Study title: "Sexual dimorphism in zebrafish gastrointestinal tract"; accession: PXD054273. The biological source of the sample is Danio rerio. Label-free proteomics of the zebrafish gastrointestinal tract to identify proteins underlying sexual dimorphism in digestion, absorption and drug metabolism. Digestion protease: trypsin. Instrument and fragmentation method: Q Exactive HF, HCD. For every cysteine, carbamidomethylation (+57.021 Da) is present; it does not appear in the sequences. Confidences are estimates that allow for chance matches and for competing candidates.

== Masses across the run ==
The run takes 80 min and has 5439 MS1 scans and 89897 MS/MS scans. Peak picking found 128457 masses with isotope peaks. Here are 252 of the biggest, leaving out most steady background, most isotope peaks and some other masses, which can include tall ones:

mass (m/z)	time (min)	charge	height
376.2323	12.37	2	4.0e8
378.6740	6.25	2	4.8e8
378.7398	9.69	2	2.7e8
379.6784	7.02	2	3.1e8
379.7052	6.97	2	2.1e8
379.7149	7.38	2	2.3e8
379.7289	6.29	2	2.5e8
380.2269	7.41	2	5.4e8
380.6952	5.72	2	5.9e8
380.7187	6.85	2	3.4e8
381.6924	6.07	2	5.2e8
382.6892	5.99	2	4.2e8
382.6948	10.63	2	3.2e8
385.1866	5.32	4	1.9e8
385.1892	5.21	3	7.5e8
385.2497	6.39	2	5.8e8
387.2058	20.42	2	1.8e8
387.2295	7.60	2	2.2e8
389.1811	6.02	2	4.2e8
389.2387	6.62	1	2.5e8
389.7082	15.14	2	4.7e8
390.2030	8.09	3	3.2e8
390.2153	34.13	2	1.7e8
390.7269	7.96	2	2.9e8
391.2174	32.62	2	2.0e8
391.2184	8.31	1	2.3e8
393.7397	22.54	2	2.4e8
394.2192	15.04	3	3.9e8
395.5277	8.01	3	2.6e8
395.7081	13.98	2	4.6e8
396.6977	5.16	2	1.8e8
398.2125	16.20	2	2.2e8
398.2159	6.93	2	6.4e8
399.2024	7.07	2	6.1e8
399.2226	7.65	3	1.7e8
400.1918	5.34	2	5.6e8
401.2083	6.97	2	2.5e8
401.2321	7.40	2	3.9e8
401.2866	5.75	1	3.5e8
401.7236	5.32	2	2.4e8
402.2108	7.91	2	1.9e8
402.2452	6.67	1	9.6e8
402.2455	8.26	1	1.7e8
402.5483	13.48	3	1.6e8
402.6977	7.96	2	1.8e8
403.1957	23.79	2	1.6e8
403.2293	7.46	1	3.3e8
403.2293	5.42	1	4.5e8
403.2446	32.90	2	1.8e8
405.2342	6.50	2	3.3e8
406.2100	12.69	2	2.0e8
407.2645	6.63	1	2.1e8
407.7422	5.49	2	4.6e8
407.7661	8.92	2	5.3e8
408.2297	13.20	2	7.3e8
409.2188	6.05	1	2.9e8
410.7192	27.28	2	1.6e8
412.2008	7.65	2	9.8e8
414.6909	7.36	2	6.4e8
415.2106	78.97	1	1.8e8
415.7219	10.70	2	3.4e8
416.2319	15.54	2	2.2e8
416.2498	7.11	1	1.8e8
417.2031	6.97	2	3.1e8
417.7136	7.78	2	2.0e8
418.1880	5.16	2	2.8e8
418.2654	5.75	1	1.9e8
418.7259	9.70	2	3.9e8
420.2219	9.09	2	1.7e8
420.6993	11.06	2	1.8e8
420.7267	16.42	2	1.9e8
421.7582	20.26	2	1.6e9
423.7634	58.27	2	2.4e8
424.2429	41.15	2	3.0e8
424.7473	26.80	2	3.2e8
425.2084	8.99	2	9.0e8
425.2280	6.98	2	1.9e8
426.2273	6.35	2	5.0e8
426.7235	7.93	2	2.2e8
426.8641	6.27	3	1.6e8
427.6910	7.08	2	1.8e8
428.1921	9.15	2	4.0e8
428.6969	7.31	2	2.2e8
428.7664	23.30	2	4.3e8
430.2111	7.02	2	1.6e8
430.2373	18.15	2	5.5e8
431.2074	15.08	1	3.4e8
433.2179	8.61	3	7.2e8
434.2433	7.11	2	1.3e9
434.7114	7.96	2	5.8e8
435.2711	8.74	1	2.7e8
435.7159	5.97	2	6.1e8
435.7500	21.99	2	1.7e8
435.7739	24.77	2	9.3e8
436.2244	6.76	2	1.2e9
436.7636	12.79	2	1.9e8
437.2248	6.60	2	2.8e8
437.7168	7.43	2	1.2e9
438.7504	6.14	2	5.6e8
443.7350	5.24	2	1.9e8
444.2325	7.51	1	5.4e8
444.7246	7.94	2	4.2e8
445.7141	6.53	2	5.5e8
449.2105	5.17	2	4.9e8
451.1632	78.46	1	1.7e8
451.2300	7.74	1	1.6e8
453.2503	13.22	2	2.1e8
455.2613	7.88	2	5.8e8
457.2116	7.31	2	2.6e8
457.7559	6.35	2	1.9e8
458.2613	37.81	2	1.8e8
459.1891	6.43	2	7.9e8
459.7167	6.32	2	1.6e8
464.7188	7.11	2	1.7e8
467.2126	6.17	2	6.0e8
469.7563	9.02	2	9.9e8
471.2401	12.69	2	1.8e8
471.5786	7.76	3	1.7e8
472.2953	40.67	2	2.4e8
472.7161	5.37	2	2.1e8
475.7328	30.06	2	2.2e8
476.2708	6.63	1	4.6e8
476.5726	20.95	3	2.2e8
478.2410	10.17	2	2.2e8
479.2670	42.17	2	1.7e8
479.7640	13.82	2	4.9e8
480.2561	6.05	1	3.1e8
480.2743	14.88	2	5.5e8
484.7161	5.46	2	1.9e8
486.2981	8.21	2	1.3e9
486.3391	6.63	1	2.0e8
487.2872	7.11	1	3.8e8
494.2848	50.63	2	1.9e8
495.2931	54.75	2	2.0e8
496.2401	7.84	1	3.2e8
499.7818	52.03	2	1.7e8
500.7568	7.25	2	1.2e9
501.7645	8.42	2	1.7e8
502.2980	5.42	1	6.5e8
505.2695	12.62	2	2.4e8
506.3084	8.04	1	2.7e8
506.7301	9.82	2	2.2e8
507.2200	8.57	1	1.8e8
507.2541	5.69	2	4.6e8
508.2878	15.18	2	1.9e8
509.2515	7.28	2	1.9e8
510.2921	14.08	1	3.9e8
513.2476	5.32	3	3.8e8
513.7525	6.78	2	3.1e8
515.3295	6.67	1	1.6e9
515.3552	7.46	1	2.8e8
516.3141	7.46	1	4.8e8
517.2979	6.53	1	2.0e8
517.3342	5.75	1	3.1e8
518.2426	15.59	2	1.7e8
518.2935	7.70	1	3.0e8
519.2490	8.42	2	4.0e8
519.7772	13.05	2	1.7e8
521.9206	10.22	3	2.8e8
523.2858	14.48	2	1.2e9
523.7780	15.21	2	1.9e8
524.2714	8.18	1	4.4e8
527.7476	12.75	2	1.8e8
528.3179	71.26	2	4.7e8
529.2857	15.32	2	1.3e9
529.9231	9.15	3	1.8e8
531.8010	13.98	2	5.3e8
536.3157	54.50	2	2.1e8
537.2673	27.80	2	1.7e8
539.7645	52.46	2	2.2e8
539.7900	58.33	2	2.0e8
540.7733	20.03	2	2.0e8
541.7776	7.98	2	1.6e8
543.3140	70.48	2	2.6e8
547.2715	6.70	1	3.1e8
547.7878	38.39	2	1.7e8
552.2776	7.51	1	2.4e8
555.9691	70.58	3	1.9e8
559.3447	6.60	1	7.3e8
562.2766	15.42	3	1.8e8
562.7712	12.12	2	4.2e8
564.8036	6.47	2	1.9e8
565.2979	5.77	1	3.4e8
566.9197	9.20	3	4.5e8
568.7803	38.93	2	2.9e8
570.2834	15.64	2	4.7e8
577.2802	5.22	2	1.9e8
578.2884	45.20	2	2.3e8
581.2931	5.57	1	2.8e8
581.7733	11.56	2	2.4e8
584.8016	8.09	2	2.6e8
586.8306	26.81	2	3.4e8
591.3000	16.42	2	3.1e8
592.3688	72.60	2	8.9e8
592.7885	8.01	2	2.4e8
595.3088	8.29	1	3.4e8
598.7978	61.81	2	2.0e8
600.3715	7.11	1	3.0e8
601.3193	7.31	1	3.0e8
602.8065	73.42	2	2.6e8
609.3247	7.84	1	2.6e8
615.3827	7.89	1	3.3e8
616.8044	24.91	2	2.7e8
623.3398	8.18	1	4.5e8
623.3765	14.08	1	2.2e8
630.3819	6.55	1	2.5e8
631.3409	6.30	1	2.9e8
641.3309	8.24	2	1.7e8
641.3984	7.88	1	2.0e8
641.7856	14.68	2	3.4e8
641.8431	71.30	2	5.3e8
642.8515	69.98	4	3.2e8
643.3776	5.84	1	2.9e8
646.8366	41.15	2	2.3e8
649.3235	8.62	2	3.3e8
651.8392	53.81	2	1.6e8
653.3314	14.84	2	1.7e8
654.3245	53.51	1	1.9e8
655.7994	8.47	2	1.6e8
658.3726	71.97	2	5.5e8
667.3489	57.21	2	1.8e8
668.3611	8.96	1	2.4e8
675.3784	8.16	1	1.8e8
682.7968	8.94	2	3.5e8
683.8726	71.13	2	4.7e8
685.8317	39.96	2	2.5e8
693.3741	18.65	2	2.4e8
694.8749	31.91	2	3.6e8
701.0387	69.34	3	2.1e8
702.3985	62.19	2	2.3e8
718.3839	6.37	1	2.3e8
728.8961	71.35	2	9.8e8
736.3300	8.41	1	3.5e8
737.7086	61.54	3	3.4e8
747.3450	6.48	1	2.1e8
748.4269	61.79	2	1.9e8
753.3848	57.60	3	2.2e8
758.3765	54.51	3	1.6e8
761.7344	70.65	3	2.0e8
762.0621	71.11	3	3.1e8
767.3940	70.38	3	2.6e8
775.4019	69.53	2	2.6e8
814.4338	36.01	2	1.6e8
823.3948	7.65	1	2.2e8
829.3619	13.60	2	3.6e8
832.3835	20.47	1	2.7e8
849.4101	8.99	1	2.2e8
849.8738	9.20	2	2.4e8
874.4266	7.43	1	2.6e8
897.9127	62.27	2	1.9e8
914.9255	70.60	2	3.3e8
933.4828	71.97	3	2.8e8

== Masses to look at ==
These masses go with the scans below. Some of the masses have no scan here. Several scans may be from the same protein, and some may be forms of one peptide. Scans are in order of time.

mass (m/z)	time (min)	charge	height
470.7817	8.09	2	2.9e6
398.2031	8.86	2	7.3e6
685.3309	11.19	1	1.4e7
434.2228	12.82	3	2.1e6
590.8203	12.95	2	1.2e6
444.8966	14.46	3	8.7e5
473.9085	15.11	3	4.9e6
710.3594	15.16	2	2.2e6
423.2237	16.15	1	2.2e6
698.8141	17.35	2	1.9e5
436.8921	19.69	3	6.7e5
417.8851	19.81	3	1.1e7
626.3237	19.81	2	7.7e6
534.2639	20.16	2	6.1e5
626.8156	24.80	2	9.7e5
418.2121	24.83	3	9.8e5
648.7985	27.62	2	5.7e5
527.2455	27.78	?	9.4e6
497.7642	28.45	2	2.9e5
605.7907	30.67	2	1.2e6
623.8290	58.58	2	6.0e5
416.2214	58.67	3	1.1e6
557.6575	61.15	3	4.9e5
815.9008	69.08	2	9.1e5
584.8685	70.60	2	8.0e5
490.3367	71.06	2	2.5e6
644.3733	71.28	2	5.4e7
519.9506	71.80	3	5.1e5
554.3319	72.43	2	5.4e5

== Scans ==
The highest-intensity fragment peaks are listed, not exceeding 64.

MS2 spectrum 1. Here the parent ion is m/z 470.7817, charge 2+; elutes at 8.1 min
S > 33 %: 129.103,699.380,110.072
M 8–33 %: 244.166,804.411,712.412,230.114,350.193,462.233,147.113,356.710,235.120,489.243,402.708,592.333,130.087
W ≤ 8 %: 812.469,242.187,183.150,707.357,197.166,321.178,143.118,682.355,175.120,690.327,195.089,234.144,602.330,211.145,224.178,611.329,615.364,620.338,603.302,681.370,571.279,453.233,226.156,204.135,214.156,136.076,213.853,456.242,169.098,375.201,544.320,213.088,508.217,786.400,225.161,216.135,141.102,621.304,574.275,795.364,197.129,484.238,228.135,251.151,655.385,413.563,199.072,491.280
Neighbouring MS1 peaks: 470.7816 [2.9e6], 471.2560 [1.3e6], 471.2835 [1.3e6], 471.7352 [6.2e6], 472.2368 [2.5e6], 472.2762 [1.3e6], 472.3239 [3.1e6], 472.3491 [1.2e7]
What each peak is:
147.11 → y(1) +K
204.14 → y(2) +G
375.20 → y(4) +GN
489.24 → y(5) +N
602.33 → y(6) +I
699.38 → y(7) +P
350.19 → y(7)²⁺
812.47 → y(8) +L
242.19 → b(2) +KL
129.10 → y(1)-H2O
130.09 → y(1)-NH3
682.36 → y(7)-NH3
224.18 → b(2)-H2O
225.16 → b(2)-NH3
Sequence: KLPINGNGK
Confidence: 0.99
Protein: Glutathione S-transferase (gstp1.2, Q9DDU5)

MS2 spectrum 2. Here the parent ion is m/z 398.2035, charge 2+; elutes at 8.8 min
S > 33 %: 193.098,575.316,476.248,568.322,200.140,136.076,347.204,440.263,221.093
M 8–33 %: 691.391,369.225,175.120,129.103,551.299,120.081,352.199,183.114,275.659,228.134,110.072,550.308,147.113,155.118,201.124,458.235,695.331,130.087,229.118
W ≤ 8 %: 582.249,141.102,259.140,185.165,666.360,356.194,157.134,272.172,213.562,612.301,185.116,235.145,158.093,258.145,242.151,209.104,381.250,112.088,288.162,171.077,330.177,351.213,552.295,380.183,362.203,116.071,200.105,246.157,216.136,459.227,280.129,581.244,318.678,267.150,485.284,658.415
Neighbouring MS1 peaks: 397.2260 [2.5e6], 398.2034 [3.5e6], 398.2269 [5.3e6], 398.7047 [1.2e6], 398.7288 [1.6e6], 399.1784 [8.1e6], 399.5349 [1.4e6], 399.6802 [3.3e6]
What each peak is:
175.12 → y(1) +R
347.20 → y(3) +AT
476.25 → y(4) +E
575.32 → y(5) +V
288.16 → y(5)²⁺
221.09 → b(2) +GY
158.09 → y(1)-NH3
259.14 → y(2)-NH3
330.18 → y(3)-NH3
458.24 → y(4)-H2O
193.10 → a(2)
201.12 → VE-CO internal
229.12 → VE internal
112.09 → imm R-NH3
136.08 → imm Y
Sequence: GYVEATR
Confidence: 0.50
Alternatives: something else, 0.50
Protein: sphinganine-1-phosphate aldolase (sgpl1, A0A2R8Q3N8), if the peptide is right

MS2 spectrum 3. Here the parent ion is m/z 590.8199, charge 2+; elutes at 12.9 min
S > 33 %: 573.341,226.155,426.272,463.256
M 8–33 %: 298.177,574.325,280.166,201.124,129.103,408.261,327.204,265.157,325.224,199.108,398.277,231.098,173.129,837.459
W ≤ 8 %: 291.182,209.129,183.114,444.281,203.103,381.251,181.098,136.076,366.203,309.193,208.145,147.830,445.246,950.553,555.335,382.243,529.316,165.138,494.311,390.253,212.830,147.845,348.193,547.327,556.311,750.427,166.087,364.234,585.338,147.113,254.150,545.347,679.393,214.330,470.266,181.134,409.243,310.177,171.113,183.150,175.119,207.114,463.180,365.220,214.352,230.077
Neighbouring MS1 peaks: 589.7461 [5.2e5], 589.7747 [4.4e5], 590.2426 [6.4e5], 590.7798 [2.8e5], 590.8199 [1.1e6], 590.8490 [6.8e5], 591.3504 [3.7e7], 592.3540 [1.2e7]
What each peak is:
147.11 → y(1) +K
494.31 → y(4) +PHL
679.39 → y(6) +AN
750.43 → y(7) +A
837.46 → y(8) +S
950.55 → y(9) +I
231.10 → b(2) +TE
129.10 → y(1)-H2O
203.10 → a(2)
Sequence: TEISAANPHLK
Confidence: 0.90
Protein: GrpE protein homolog (grpel1, Q32PS5)

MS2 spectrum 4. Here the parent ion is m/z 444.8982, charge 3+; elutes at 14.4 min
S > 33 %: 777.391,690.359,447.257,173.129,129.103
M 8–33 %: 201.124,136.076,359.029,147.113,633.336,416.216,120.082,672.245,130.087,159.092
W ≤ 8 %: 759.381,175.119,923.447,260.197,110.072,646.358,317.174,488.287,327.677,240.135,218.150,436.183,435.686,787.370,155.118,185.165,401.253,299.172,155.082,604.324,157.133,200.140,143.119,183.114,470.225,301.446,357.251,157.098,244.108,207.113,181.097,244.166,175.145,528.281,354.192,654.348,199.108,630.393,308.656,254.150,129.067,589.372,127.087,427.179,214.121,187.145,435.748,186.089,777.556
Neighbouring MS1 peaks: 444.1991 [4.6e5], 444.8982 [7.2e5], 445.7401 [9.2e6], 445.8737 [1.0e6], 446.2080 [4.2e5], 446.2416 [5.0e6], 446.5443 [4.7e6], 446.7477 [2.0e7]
What each peak is:
147.11 → y(1) +K
416.22 → y(4) +PGD
354.19 → y(6)²⁺ +YK
923.45 → y(8) +TD
157.10 → b(2) +VG
254.15 → b(3) +P
130.09 → y(1)-NH3
690.36 → y(6)-NH3
129.10 → a(2)
470.23 → PGVTD internal
136.08 → imm Y
Sequence: VGPGVTDYKPGDK
Confidence: 0.99
Protein: Alcohol dehydrogenase 8a (adh8a, Q6P0S5)

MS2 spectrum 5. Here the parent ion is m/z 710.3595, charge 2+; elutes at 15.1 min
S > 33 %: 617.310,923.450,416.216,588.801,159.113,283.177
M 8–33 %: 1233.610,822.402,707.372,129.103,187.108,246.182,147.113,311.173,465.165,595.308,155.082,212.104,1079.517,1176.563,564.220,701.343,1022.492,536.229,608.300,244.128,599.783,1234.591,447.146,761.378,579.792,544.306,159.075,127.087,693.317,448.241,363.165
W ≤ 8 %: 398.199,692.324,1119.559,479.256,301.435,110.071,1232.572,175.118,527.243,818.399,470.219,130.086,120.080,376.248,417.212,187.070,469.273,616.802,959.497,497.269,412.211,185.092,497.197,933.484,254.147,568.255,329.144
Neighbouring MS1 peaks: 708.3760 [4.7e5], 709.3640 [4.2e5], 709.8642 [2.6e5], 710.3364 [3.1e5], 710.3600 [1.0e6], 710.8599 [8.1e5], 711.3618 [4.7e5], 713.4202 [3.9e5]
Compared with scan 4, this peptide measures about 87.03 Da heavier. Shared peaks include scan 4's y(1), y(4) and y(8). Moved by the same mass: scan 4's b(2) to 244.13 (b(3) here).
What each peak is:
147.11 → y(1) +K
416.22 → y(4) +PGD
544.31 → y(5) +K
707.37 → y(6) +Y
822.40 → y(7) +D
923.45 → y(8) +T
1079.52 → y(10) +GV
588.80 → y(11)²⁺ +P
1233.61 → y(12) +G
617.31 → y(12)²⁺
187.11 → b(2) +SV
244.13 → b(3) +G
398.20 → b(5) +PG
497.27 → b(6) +V
579.79 → b(12)²⁺
129.10 → y(1)-H2O
130.09 → y(1)-NH3
608.30 → y(12)-H2O²⁺
479.26 → b(6)-H2O
159.11 → a(2)
469.27 → a(6)
701.34 → parent-H2O²⁺
127.09 → GP-CO internal
155.08 → GP internal
212.10 → GPG internal
283.18 → KPG internal
311.17 → VGPG internal
Sequence: SVGPGVTDYKPGDK
Confidence: 0.99
Protein: Alcohol dehydrogenase 8a (adh8a, Q6P0S5)

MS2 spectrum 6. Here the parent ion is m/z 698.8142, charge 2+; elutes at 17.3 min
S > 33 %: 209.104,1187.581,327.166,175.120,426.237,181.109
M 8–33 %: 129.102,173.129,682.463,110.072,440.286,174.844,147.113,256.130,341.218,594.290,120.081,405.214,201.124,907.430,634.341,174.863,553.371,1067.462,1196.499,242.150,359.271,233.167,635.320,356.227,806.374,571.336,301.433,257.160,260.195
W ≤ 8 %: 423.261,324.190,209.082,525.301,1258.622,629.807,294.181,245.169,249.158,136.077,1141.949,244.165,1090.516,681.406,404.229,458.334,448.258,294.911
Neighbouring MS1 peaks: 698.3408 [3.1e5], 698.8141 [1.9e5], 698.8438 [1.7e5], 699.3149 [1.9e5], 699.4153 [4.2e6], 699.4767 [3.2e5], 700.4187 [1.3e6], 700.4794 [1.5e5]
What each peak is:
175.12 → y(1) +R
635.32 → y(5)
806.37 → y(7) +GN
907.43 → y(8) +T
1067.46 → y(9) +C
1196.50 → y(10) +E
201.12 → b(2) +SI
173.13 → a(2)
Sequence: SIECTGNTEVMR
Confidence: 0.99
Protein: Alcohol dehydrogenase 8a (adh8a, Q6P0S5)

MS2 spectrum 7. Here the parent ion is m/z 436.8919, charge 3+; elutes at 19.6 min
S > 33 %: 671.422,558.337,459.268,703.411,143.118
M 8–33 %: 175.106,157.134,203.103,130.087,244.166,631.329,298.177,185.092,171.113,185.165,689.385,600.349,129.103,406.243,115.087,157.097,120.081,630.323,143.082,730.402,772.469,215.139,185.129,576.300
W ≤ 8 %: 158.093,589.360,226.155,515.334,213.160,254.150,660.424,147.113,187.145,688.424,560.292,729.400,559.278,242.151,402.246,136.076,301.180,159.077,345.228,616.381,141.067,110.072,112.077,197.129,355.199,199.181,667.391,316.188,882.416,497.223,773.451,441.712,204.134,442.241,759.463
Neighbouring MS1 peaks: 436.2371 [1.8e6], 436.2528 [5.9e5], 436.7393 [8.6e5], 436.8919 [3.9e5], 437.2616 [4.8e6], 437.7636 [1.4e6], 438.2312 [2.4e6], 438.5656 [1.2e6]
What each peak is: none made
Sequence: unidentified

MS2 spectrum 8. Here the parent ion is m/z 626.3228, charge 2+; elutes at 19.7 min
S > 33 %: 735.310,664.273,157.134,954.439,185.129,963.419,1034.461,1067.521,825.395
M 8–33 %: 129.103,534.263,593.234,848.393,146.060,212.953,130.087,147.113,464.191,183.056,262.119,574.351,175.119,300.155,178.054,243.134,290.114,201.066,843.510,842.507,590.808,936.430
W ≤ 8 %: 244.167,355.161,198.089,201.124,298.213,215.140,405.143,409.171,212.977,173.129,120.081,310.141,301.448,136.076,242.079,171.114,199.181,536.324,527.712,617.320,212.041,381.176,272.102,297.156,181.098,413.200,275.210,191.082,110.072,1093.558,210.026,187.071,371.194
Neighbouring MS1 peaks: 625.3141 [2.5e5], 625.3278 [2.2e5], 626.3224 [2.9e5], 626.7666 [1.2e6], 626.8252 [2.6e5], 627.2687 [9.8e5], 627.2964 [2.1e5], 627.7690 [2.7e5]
What each peak is:
147.11 → y(1) +K
275.21 → y(2) +K
536.32 → y(4) +NF
825.40 → y(6) +CE
413.20 → y(6)²⁺
954.44 → y(7) +E
1067.52 → y(8) +L
534.26 → y(8)²⁺
590.81 → y(9)²⁺ +L
185.13 → b(2) +AL
298.21 → b(3) +L
129.10 → y(1)-H2O
130.09 → y(1)-NH3
936.43 → y(7)-H2O
157.13 → a(2)
617.32 → parent-H2O²⁺
120.08 → imm F
Sequence: ALLECENFKK
Confidence: 0.99
Protein: Glutathione S-transferase (gstp1.2, Q9DDU5)

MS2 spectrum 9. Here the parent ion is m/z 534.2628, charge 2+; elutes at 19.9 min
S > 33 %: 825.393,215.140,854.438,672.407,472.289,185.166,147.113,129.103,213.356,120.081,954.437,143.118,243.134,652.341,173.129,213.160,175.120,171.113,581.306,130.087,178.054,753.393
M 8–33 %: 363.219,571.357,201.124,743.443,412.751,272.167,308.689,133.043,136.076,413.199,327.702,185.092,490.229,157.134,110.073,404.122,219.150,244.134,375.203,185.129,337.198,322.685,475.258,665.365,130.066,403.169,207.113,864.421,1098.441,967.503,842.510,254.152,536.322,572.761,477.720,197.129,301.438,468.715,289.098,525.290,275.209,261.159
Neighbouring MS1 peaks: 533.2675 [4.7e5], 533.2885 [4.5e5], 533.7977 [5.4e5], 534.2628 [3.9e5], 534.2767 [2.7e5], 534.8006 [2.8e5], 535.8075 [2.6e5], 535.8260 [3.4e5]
Relative to scan 8, the neutral mass is about 184.12 Da lighter. Recurring here: that scan's y(1), y(2), y(4), y(6), y(6)²⁺ and y(7).
What each peak is:
147.11 → y(1) +K
275.21 → y(2) +K
536.32 → y(4) +NF
665.37 → y(5) +E
825.39 → y(6) +C
413.20 → y(6)²⁺
954.44 → y(7) +E
477.72 → y(7)²⁺
243.13 → b(2) +LE
403.17 → b(3) +C
129.10 → y(1)-H2O
130.09 → y(1)-NH3
468.72 → y(7)-H2O²⁺
215.14 → a(2)
404.12 → CEN internal
120.08 → imm F
133.04 → imm C(cam)
Sequence: LECENFKK
Confidence: 0.99
Protein: Glutathione S-transferase (gstp1.2, Q9DDU5)

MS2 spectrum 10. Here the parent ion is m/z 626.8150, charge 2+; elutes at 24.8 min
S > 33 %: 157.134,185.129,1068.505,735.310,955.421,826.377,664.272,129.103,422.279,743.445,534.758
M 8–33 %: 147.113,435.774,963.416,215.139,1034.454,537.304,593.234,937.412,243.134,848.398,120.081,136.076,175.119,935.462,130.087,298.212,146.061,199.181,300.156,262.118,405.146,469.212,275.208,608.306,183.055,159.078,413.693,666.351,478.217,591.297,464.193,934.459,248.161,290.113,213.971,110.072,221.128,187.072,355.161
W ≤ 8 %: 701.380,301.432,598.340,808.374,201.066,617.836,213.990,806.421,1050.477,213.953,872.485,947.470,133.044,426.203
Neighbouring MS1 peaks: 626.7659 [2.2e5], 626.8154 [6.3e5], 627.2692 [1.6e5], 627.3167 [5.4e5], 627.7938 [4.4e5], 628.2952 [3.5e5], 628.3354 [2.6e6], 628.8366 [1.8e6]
Against scan 8, this peptide measures about 0.98 Da heavier. Shared peaks include that scan's b(2), b(3), y(1) and y(2). Moved by the same mass, divided by the ion's charge: scan 8's y(4) to 537.30, y(6) to 826.38, y(6)²⁺ to 413.69, y(7) to 955.42, y(8) to 1068.51.
What each peak is:
147.11 → y(1) +K
275.21 → y(2) +K
422.28 → y(3) +F
537.30 → y(4) +N[Deamidated]
666.35 → y(5) +E
826.38 → y(6) +C
413.69 → y(6)²⁺
955.42 → y(7) +E
478.22 → y(7)²⁺
1068.51 → y(8) +L
534.76 → y(8)²⁺
591.30 → y(9)²⁺ +L
185.13 → b(2) +AL
298.21 → b(3) +L
129.10 → y(1)-H2O
130.09 → y(1)-NH3
808.37 → y(6)-H2O
937.41 → y(7)-H2O
469.21 → y(7)-H2O²⁺
157.13 → a(2)
215.14 → LE-CO internal
243.13 → LE internal
120.08 → imm F
133.04 → imm C(cam)
Sequence: ALLECEN[Deamidated]FKK
Confidence: 0.99
Protein: Glutathione S-transferase (gstp1.2, Q9DDU5)

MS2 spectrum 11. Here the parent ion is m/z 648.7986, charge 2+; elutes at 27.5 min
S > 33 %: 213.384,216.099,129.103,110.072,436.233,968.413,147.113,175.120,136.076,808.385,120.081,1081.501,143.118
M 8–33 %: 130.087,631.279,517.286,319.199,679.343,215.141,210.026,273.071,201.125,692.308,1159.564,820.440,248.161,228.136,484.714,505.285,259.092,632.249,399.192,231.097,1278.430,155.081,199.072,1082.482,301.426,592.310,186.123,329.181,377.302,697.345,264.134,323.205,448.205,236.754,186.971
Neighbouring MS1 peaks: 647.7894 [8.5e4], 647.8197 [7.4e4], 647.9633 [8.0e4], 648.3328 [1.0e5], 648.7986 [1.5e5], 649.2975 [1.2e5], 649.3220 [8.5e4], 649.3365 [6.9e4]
What each peak is:
147.11 → y(1) +K
248.16 → y(2) +T
319.20 → y(3) +A
505.29 → y(4) +W
592.31 → y(5) +S
679.34 → y(6) +S
808.39 → y(7) +E
968.41 → y(8) +C
484.71 → y(8)²⁺
1081.50 → y(9) +L
216.10 → b(2) +TN
329.18 → b(3) +L
129.10 → y(1)-H2O
130.09 → y(1)-NH3
199.07 → b(2)-NH3
Sequence: TNLCESSWATK
Confidence: 0.99
Protein: Alcohol dehydrogenase 8a (adh8a, Q6P0S5)

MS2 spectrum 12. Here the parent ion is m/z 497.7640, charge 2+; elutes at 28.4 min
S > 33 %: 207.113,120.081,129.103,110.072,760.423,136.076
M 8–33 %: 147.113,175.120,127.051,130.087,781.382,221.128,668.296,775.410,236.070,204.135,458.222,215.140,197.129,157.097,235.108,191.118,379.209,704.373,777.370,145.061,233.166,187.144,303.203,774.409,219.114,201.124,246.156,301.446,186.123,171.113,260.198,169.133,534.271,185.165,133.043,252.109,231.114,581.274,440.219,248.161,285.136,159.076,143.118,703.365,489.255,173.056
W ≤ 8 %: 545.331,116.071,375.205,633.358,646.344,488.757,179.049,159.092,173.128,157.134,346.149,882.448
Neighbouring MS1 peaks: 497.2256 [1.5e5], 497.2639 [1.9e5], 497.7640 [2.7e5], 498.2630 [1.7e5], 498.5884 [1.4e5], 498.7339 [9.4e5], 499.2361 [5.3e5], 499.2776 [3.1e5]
What each peak is:
147.11 → y(1) +K
204.14 → y(2) +G
303.20 → y(3) +V
545.33 → y(5) +EL
760.42 → y(7) +SQ
235.11 → b(2) +SF
129.10 → y(1)-H2O
130.09 → y(1)-NH3
186.12 → y(2)-H2O
207.11 → a(2)
488.76 → parent-H2O²⁺
489.26 → parent-NH3²⁺
458.22 → SQEL internal
120.08 → imm F
Sequence: SFSQELVGK
Confidence: 0.75
Alternatives: something else, 0.25
Protein: Acetoacetyl-CoA synthetase (aacs, A3QK15), if the peptide is right

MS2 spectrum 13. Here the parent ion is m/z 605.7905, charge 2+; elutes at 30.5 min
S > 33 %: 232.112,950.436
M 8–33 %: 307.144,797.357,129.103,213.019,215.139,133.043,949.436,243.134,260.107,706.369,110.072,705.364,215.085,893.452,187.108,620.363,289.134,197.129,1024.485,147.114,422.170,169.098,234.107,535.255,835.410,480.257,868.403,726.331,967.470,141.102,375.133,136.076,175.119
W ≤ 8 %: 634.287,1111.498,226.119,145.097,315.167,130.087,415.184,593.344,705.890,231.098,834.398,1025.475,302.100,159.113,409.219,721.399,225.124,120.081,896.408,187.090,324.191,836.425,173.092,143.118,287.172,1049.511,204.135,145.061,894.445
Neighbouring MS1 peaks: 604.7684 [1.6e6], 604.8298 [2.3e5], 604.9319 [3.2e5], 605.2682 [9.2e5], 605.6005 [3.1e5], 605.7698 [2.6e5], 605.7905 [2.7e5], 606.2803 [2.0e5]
What each peak is:
147.11 → y(1) +K
634.29 → y(5)
797.36 → y(6) +Y
896.41 → y(7) +V
967.47 → y(8) +A
1024.49 → y(9) +G
1111.50 → y(10) +S
187.11 → b(2) +VS
315.17 → b(4) +GA
129.10 → y(1)-H2O
130.09 → y(1)-NH3
949.44 → y(8)-H2O
950.44 → y(8)-NH3
169.10 → b(2)-H2O
226.12 → b(3)-H2O
159.11 → a(2)
287.17 → a(4)
302.10 → GDE internal
136.08 → imm Y
Sequence: VSGAVYWGDEK
Confidence: 0.99
Protein: sphinganine-1-phosphate aldolase (sgpl1, A0A2R8Q3N8)

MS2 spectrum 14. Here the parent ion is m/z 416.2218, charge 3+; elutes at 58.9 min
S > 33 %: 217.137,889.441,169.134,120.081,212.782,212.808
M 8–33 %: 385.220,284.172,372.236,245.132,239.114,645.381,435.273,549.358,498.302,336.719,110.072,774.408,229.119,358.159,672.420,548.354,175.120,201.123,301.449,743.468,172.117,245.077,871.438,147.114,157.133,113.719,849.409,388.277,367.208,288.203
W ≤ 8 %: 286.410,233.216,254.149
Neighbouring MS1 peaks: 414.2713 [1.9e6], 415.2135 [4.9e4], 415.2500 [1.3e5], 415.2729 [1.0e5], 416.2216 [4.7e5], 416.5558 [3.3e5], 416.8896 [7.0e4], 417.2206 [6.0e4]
What each peak is:
147.11 → y(1) +K
284.17 → y(2) +H
385.22 → y(3) +T
498.30 → y(4) +I
645.38 → y(5) +F
774.41 → y(6) +E
889.44 → y(7) +D
245.13 → b(2) +IM
367.21 → y(3)-H2O
871.44 → y(7)-H2O
217.14 → a(2)
201.12 → LD-CO internal
229.12 → LD internal
239.11 → TH internal
245.08 → DE internal
358.16 → LDE internal
110.07 → imm H
120.08 → imm F
Sequence: IMLDEFITHK
Confidence: 0.99
Protein: Alcohol dehydrogenase 8a (adh8a, Q6P0S5)

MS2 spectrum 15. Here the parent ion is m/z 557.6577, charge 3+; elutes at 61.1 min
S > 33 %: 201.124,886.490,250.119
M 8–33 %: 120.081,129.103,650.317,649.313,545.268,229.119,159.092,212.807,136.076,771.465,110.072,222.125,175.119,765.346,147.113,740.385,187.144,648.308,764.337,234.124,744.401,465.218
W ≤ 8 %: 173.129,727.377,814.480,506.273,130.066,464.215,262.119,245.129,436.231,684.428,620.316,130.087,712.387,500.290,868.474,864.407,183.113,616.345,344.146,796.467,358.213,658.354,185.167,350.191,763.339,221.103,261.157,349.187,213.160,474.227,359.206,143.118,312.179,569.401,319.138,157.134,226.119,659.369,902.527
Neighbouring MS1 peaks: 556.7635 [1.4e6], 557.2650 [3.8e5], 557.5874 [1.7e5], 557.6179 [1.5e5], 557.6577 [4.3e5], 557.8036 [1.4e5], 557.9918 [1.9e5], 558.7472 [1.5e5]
What each peak is:
147.11 → y(1) +K
261.16 → y(2) +N
616.35 → y(5) +NQL
744.40 → y(6) +Q
814.48 → b(8)
129.10 → y(1)-H2O
130.09 → y(1)-NH3
727.38 → y(6)-NH3
658.35 → y(12)-NH3²⁺
796.47 → b(8)-H2O
120.08 → imm F
Sequence: KIPFIGASIQNQLNK
Confidence: 0.90
Protein: sphinganine-1-phosphate aldolase (sgpl1, A0A2R8Q3N8)

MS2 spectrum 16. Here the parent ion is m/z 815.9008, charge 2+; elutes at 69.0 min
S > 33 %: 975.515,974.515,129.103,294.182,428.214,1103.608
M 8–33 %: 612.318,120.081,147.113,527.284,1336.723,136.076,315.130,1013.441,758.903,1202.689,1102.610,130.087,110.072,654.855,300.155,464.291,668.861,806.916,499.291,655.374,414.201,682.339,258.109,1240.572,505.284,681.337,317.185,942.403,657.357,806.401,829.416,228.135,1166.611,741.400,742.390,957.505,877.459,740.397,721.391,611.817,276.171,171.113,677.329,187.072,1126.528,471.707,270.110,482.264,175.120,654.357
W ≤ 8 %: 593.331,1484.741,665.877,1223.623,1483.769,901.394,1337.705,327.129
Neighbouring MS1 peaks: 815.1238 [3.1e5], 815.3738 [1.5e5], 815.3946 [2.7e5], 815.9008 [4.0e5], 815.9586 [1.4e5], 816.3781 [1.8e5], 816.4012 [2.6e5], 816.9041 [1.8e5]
What each peak is:
147.11 → y(1) +K
505.28 → y(4) +NLM
1483.77 → y(13)
742.39 → y(13)²⁺
942.40 → b(8)
1013.44 → b(9) +A
1126.53 → b(10) +I
1240.57 → b(11) +N
129.10 → y(1)-H2O
130.09 → y(1)-NH3
Sequence: M[Oxidation]NLE[Dehydrated]QVNDAINLMK
Confidence: 0.15
Alternatives: M[Oxidation]NLEQVND[Dehydrated]AINLMK, 0.15; something else, 0.70
Protein: Alcohol dehydrogenase 8a (adh8a, Q6P0S5), if the peptide is right

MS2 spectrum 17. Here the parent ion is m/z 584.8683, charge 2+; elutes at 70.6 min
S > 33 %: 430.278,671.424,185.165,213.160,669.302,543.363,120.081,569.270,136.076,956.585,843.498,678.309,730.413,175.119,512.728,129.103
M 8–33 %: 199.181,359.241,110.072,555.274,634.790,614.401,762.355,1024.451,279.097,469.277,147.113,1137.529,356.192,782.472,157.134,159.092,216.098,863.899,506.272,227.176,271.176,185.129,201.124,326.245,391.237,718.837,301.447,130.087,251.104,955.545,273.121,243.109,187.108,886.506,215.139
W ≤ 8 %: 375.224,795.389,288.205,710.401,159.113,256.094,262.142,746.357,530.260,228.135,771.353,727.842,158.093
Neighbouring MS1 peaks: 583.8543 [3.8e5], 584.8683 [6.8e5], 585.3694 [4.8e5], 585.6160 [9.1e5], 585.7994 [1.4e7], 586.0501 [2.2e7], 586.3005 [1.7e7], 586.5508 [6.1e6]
What each peak is:
147.11 → y(1) +K
262.14 → y(2) +D
375.22 → y(3) +L
730.41 → y(6) +NQI
843.50 → y(7) +I
956.59 → y(8) +I
213.16 → b(2) +VL
326.25 → b(3) +I
129.10 → y(1)-H2O
130.09 → y(1)-NH3
185.17 → a(2)
356.19 → INQ internal
469.28 → IINQ internal
Sequence: VLIINQILDK
Confidence: 0.99
Protein: Complement C4-B isoform X1 (c4, F1Q4X5)
Looks chimeric with: YDLAAHHSELMSVSQGAIAALR (4+), giving y(1) 175.12, b(2) 279.10, y(2) 288.21, y(3) 359.24, y(4) 430.28, y(5) 543.36, y(6) 614.40, y(7) 671.42, b(9) 1024.45, b(10) 1137.53

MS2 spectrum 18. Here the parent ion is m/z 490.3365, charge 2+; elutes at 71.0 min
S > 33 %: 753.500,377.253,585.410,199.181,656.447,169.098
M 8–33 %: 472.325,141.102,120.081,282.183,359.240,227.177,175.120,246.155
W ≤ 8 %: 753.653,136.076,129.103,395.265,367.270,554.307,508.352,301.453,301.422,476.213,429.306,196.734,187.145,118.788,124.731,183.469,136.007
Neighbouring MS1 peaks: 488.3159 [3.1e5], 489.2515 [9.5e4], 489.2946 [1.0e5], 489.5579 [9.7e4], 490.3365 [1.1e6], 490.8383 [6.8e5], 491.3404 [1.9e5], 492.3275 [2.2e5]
What each peak is:
175.12 → y(1) +R
246.16 → y(2) +A
359.24 → y(3) +L
472.33 → y(4) +L
585.41 → y(5) +L
656.45 → y(6) +A
753.50 → y(7) +P
377.25 → y(7)²⁺
227.18 → b(2) +LL
395.27 → b(4) +PA
508.35 → b(5) +L
199.18 → a(2)
367.27 → a(4)
141.10 → PA-CO internal
169.10 → PA internal
282.18 → LPA internal
Sequence: LLPALLLAR
Confidence: 0.99
Protein: Equilibrative nucleoside transporter 1 (slc29a1b, A0ACD6B7M7)

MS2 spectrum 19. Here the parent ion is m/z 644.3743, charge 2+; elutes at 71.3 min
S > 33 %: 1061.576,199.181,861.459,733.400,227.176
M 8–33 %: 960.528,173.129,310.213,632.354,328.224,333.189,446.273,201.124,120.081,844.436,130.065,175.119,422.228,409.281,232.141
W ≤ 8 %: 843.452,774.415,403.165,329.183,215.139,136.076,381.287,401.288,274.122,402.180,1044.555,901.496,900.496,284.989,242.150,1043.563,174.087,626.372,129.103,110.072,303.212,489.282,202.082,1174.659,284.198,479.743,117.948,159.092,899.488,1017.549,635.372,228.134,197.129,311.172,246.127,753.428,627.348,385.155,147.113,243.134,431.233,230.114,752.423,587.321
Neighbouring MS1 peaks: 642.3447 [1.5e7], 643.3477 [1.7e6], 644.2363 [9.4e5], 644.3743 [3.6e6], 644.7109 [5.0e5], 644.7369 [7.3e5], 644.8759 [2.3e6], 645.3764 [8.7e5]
What each peak is:
175.12 → y(1) +R
232.14 → y(2) +G
333.19 → y(3) +T
446.27 → y(4) +L
632.35 → y(5) +W
733.40 → y(6) +T
861.46 → y(7) +Q
431.23 → y(7)²⁺
960.53 → y(8) +V
1061.58 → y(9) +T
1174.66 → y(10) +I
227.18 → b(2) +LI
328.22 → b(3) +T
843.45 → y(7)-H2O
844.44 → y(7)-NH3
422.23 → y(7)-H2O²⁺
1043.56 → y(9)-H2O
1044.56 → y(9)-NH3
310.21 → b(3)-H2O
409.28 → b(4)-H2O
199.18 → a(2)
635.37 → parent-H2O²⁺
173.13 → TV-CO internal
197.13 → IT-H2O internal
201.12 → TV internal
215.14 → IT internal
228.13 → VQ internal
230.11 → QT internal
311.17 → TVQ-H2O internal
329.18 → TVQ internal
159.09 → imm W
Sequence: LITVQTWLTGR
Confidence: 0.99
Protein: ATP synthase F(0) complex subunit a (mt-atp6, Q9MIY5)

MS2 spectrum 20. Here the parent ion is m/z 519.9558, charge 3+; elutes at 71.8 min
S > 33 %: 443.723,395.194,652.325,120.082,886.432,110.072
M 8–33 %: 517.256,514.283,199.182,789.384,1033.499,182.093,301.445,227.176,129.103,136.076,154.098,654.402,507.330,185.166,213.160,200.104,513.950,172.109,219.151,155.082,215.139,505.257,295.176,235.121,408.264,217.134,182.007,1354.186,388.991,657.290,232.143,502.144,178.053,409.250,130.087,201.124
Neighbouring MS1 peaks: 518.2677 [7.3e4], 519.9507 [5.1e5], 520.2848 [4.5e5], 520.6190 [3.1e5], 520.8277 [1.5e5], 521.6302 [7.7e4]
What each peak is:
232.14 → y(2) +GR
505.26 → y(4) +CL
652.33 → y(5) +F
789.38 → y(6) +H
395.19 → y(6)²⁺
886.43 → y(7) +P
443.72 → y(7)²⁺
1033.50 → y(8) +F
517.26 → y(8)²⁺
200.10 → b(2) +QA
182.09 → b(2)-H2O
295.18 → b(3)-H2O
408.26 → b(4)-H2O
409.25 → b(4)-NH3
507.33 → b(5)-H2O
654.40 → b(6)-H2O
172.11 → a(2)
513.95 → parent-H2O³⁺
514.28 → parent-NH3³⁺
185.17 → LV-CO internal
199.18 → LL-CO internal
213.16 → LV internal
227.18 → LL internal
235.12 → PH internal
110.07 → imm H
120.08 → imm F
Sequence: QALLVFPHFCLGR
Confidence: 0.90
Protein: Phospholipid-transporting ATPase ABCA1 isoform X2 (LOC101883122, A0AC58G252)

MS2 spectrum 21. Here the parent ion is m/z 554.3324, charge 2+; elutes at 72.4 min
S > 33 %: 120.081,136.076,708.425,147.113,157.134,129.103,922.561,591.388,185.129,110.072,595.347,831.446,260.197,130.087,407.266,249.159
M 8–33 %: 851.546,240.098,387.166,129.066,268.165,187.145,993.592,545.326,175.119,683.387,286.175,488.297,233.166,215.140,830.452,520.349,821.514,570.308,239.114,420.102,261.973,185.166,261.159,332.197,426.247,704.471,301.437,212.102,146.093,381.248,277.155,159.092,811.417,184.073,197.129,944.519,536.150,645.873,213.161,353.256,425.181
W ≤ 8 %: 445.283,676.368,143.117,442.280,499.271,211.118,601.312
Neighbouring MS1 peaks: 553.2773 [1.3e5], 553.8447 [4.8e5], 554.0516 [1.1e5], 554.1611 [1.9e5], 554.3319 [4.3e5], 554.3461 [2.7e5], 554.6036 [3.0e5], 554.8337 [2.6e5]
What each peak is:
147.11 → y(1) +K
260.20 → y(2) +I
407.27 → y(3) +F
520.35 → y(4) +L
591.39 → y(5) +A
704.47 → y(6) +L
851.55 → y(7) +F
129.10 → y(1)-H2O
130.09 → y(1)-NH3
239.11 → b(2)-H2O
240.10 → b(2)-NH3
387.17 → b(3)-NH3
499.27 → b(4)-H2O
570.31 → b(5)-H2O
683.39 → b(6)-H2O
830.45 → b(7)-H2O
831.45 → b(7)-NH3
944.52 → b(8)-NH3
545.33 → parent-H2O²⁺
332.20 → FLA internal
445.28 → FLAL internal
120.08 → imm F
Sequence: QQFLALFIK
Confidence: 0.99
Protein: Phospholipid-transporting ATPase ABCA1 isoform X2 (LOC101883122, A0AC58G252)
Looks chimeric with: IATLISTFLK (2+), giving b(2) 185.13, b(3) 286.18, y(5) 595.35, y(6) 708.43, y(7) 821.51, y(8) 922.56

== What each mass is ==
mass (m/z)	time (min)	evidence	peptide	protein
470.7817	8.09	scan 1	KLPINGNGK	gstp1.2
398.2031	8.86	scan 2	GYVEATR (only a guess)	sgpl1, if the peptide is right
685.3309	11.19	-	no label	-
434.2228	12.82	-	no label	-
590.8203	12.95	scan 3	TEISAANPHLK	grpel1
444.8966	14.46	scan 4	VGPGVTDYKPGDK	adh8a
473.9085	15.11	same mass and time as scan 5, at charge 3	SVGPGVTDYKPGDK	adh8a
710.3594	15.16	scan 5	SVGPGVTDYKPGDK	adh8a
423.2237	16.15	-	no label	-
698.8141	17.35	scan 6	SIECTGNTEVMR	adh8a
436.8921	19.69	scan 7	no label	-
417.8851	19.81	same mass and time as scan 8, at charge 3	ALLECENFKK	gstp1.2
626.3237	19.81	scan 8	ALLECENFKK	gstp1.2
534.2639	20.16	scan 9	LECENFKK	gstp1.2
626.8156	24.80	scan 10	ALLECEN[Deamidated]FKK	gstp1.2
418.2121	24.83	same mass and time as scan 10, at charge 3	ALLECEN[Deamidated]FKK	gstp1.2
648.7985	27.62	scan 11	TNLCESSWATK	adh8a
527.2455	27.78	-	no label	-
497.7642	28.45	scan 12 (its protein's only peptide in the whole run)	SFSQELVGK (uncertain)	aacs, if the peptide is right (rests on one peptide)
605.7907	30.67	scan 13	VSGAVYWGDEK	sgpl1
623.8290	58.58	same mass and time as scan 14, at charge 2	IMLDEFITHK	adh8a
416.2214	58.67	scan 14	IMLDEFITHK	adh8a
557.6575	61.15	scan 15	KIPFIGASIQNQLNK	sgpl1
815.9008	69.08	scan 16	M[Oxidation]NLE[Dehydrated]QVNDAINLMK (only a guess)	adh8a, if the peptide is right
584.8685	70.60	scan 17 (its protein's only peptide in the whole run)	VLIINQILDK	Complement C4-B isoform X1 (F1Q4X5) (rests on one peptide)
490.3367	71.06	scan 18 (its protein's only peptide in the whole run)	LLPALLLAR	slc29a1b (rests on one peptide)
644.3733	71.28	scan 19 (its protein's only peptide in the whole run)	LITVQTWLTGR	mt-atp6 (rests on one peptide)
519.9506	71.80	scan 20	QALLVFPHFCLGR	Phospholipid-transporting ATPase ABCA1 isoform X2 (A0AC58G252)
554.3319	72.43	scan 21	QQFLALFIK	Phospholipid-transporting ATPase ABCA1 isoform X2 (A0AC58G252)

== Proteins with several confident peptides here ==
- Scans 1, 8, 9 and 10: 3 peptides of Glutathione S-transferase (gstp1.2, Q9DDU5). These scans cover residues 190-207 of its 208 residues.
- Scans 4, 5, 6, 11 and 14: 5 peptides of Alcohol dehydrogenase 8a (adh8a, Q6P0S5). These scans cover residues 76-89, 109-119, 267-278 and 341-350 of its 377 residues. Scan 16 may belong here too.
- Scans 13 and 15: 2 peptides of sphinganine-1-phosphate aldolase (sgpl1, A0A2R8Q3N8). These scans cover residues 77-91 and 143-153 of its 574 residues. Scan 2 may belong here too.
- Scans 20 and 21: 2 peptides of Phospholipid-transporting ATPase ABCA1 isoform X2 (LOC101883122, A0AC58G252). These scans cover residues 1321-1329 and 1790-1802 of its 2232 residues.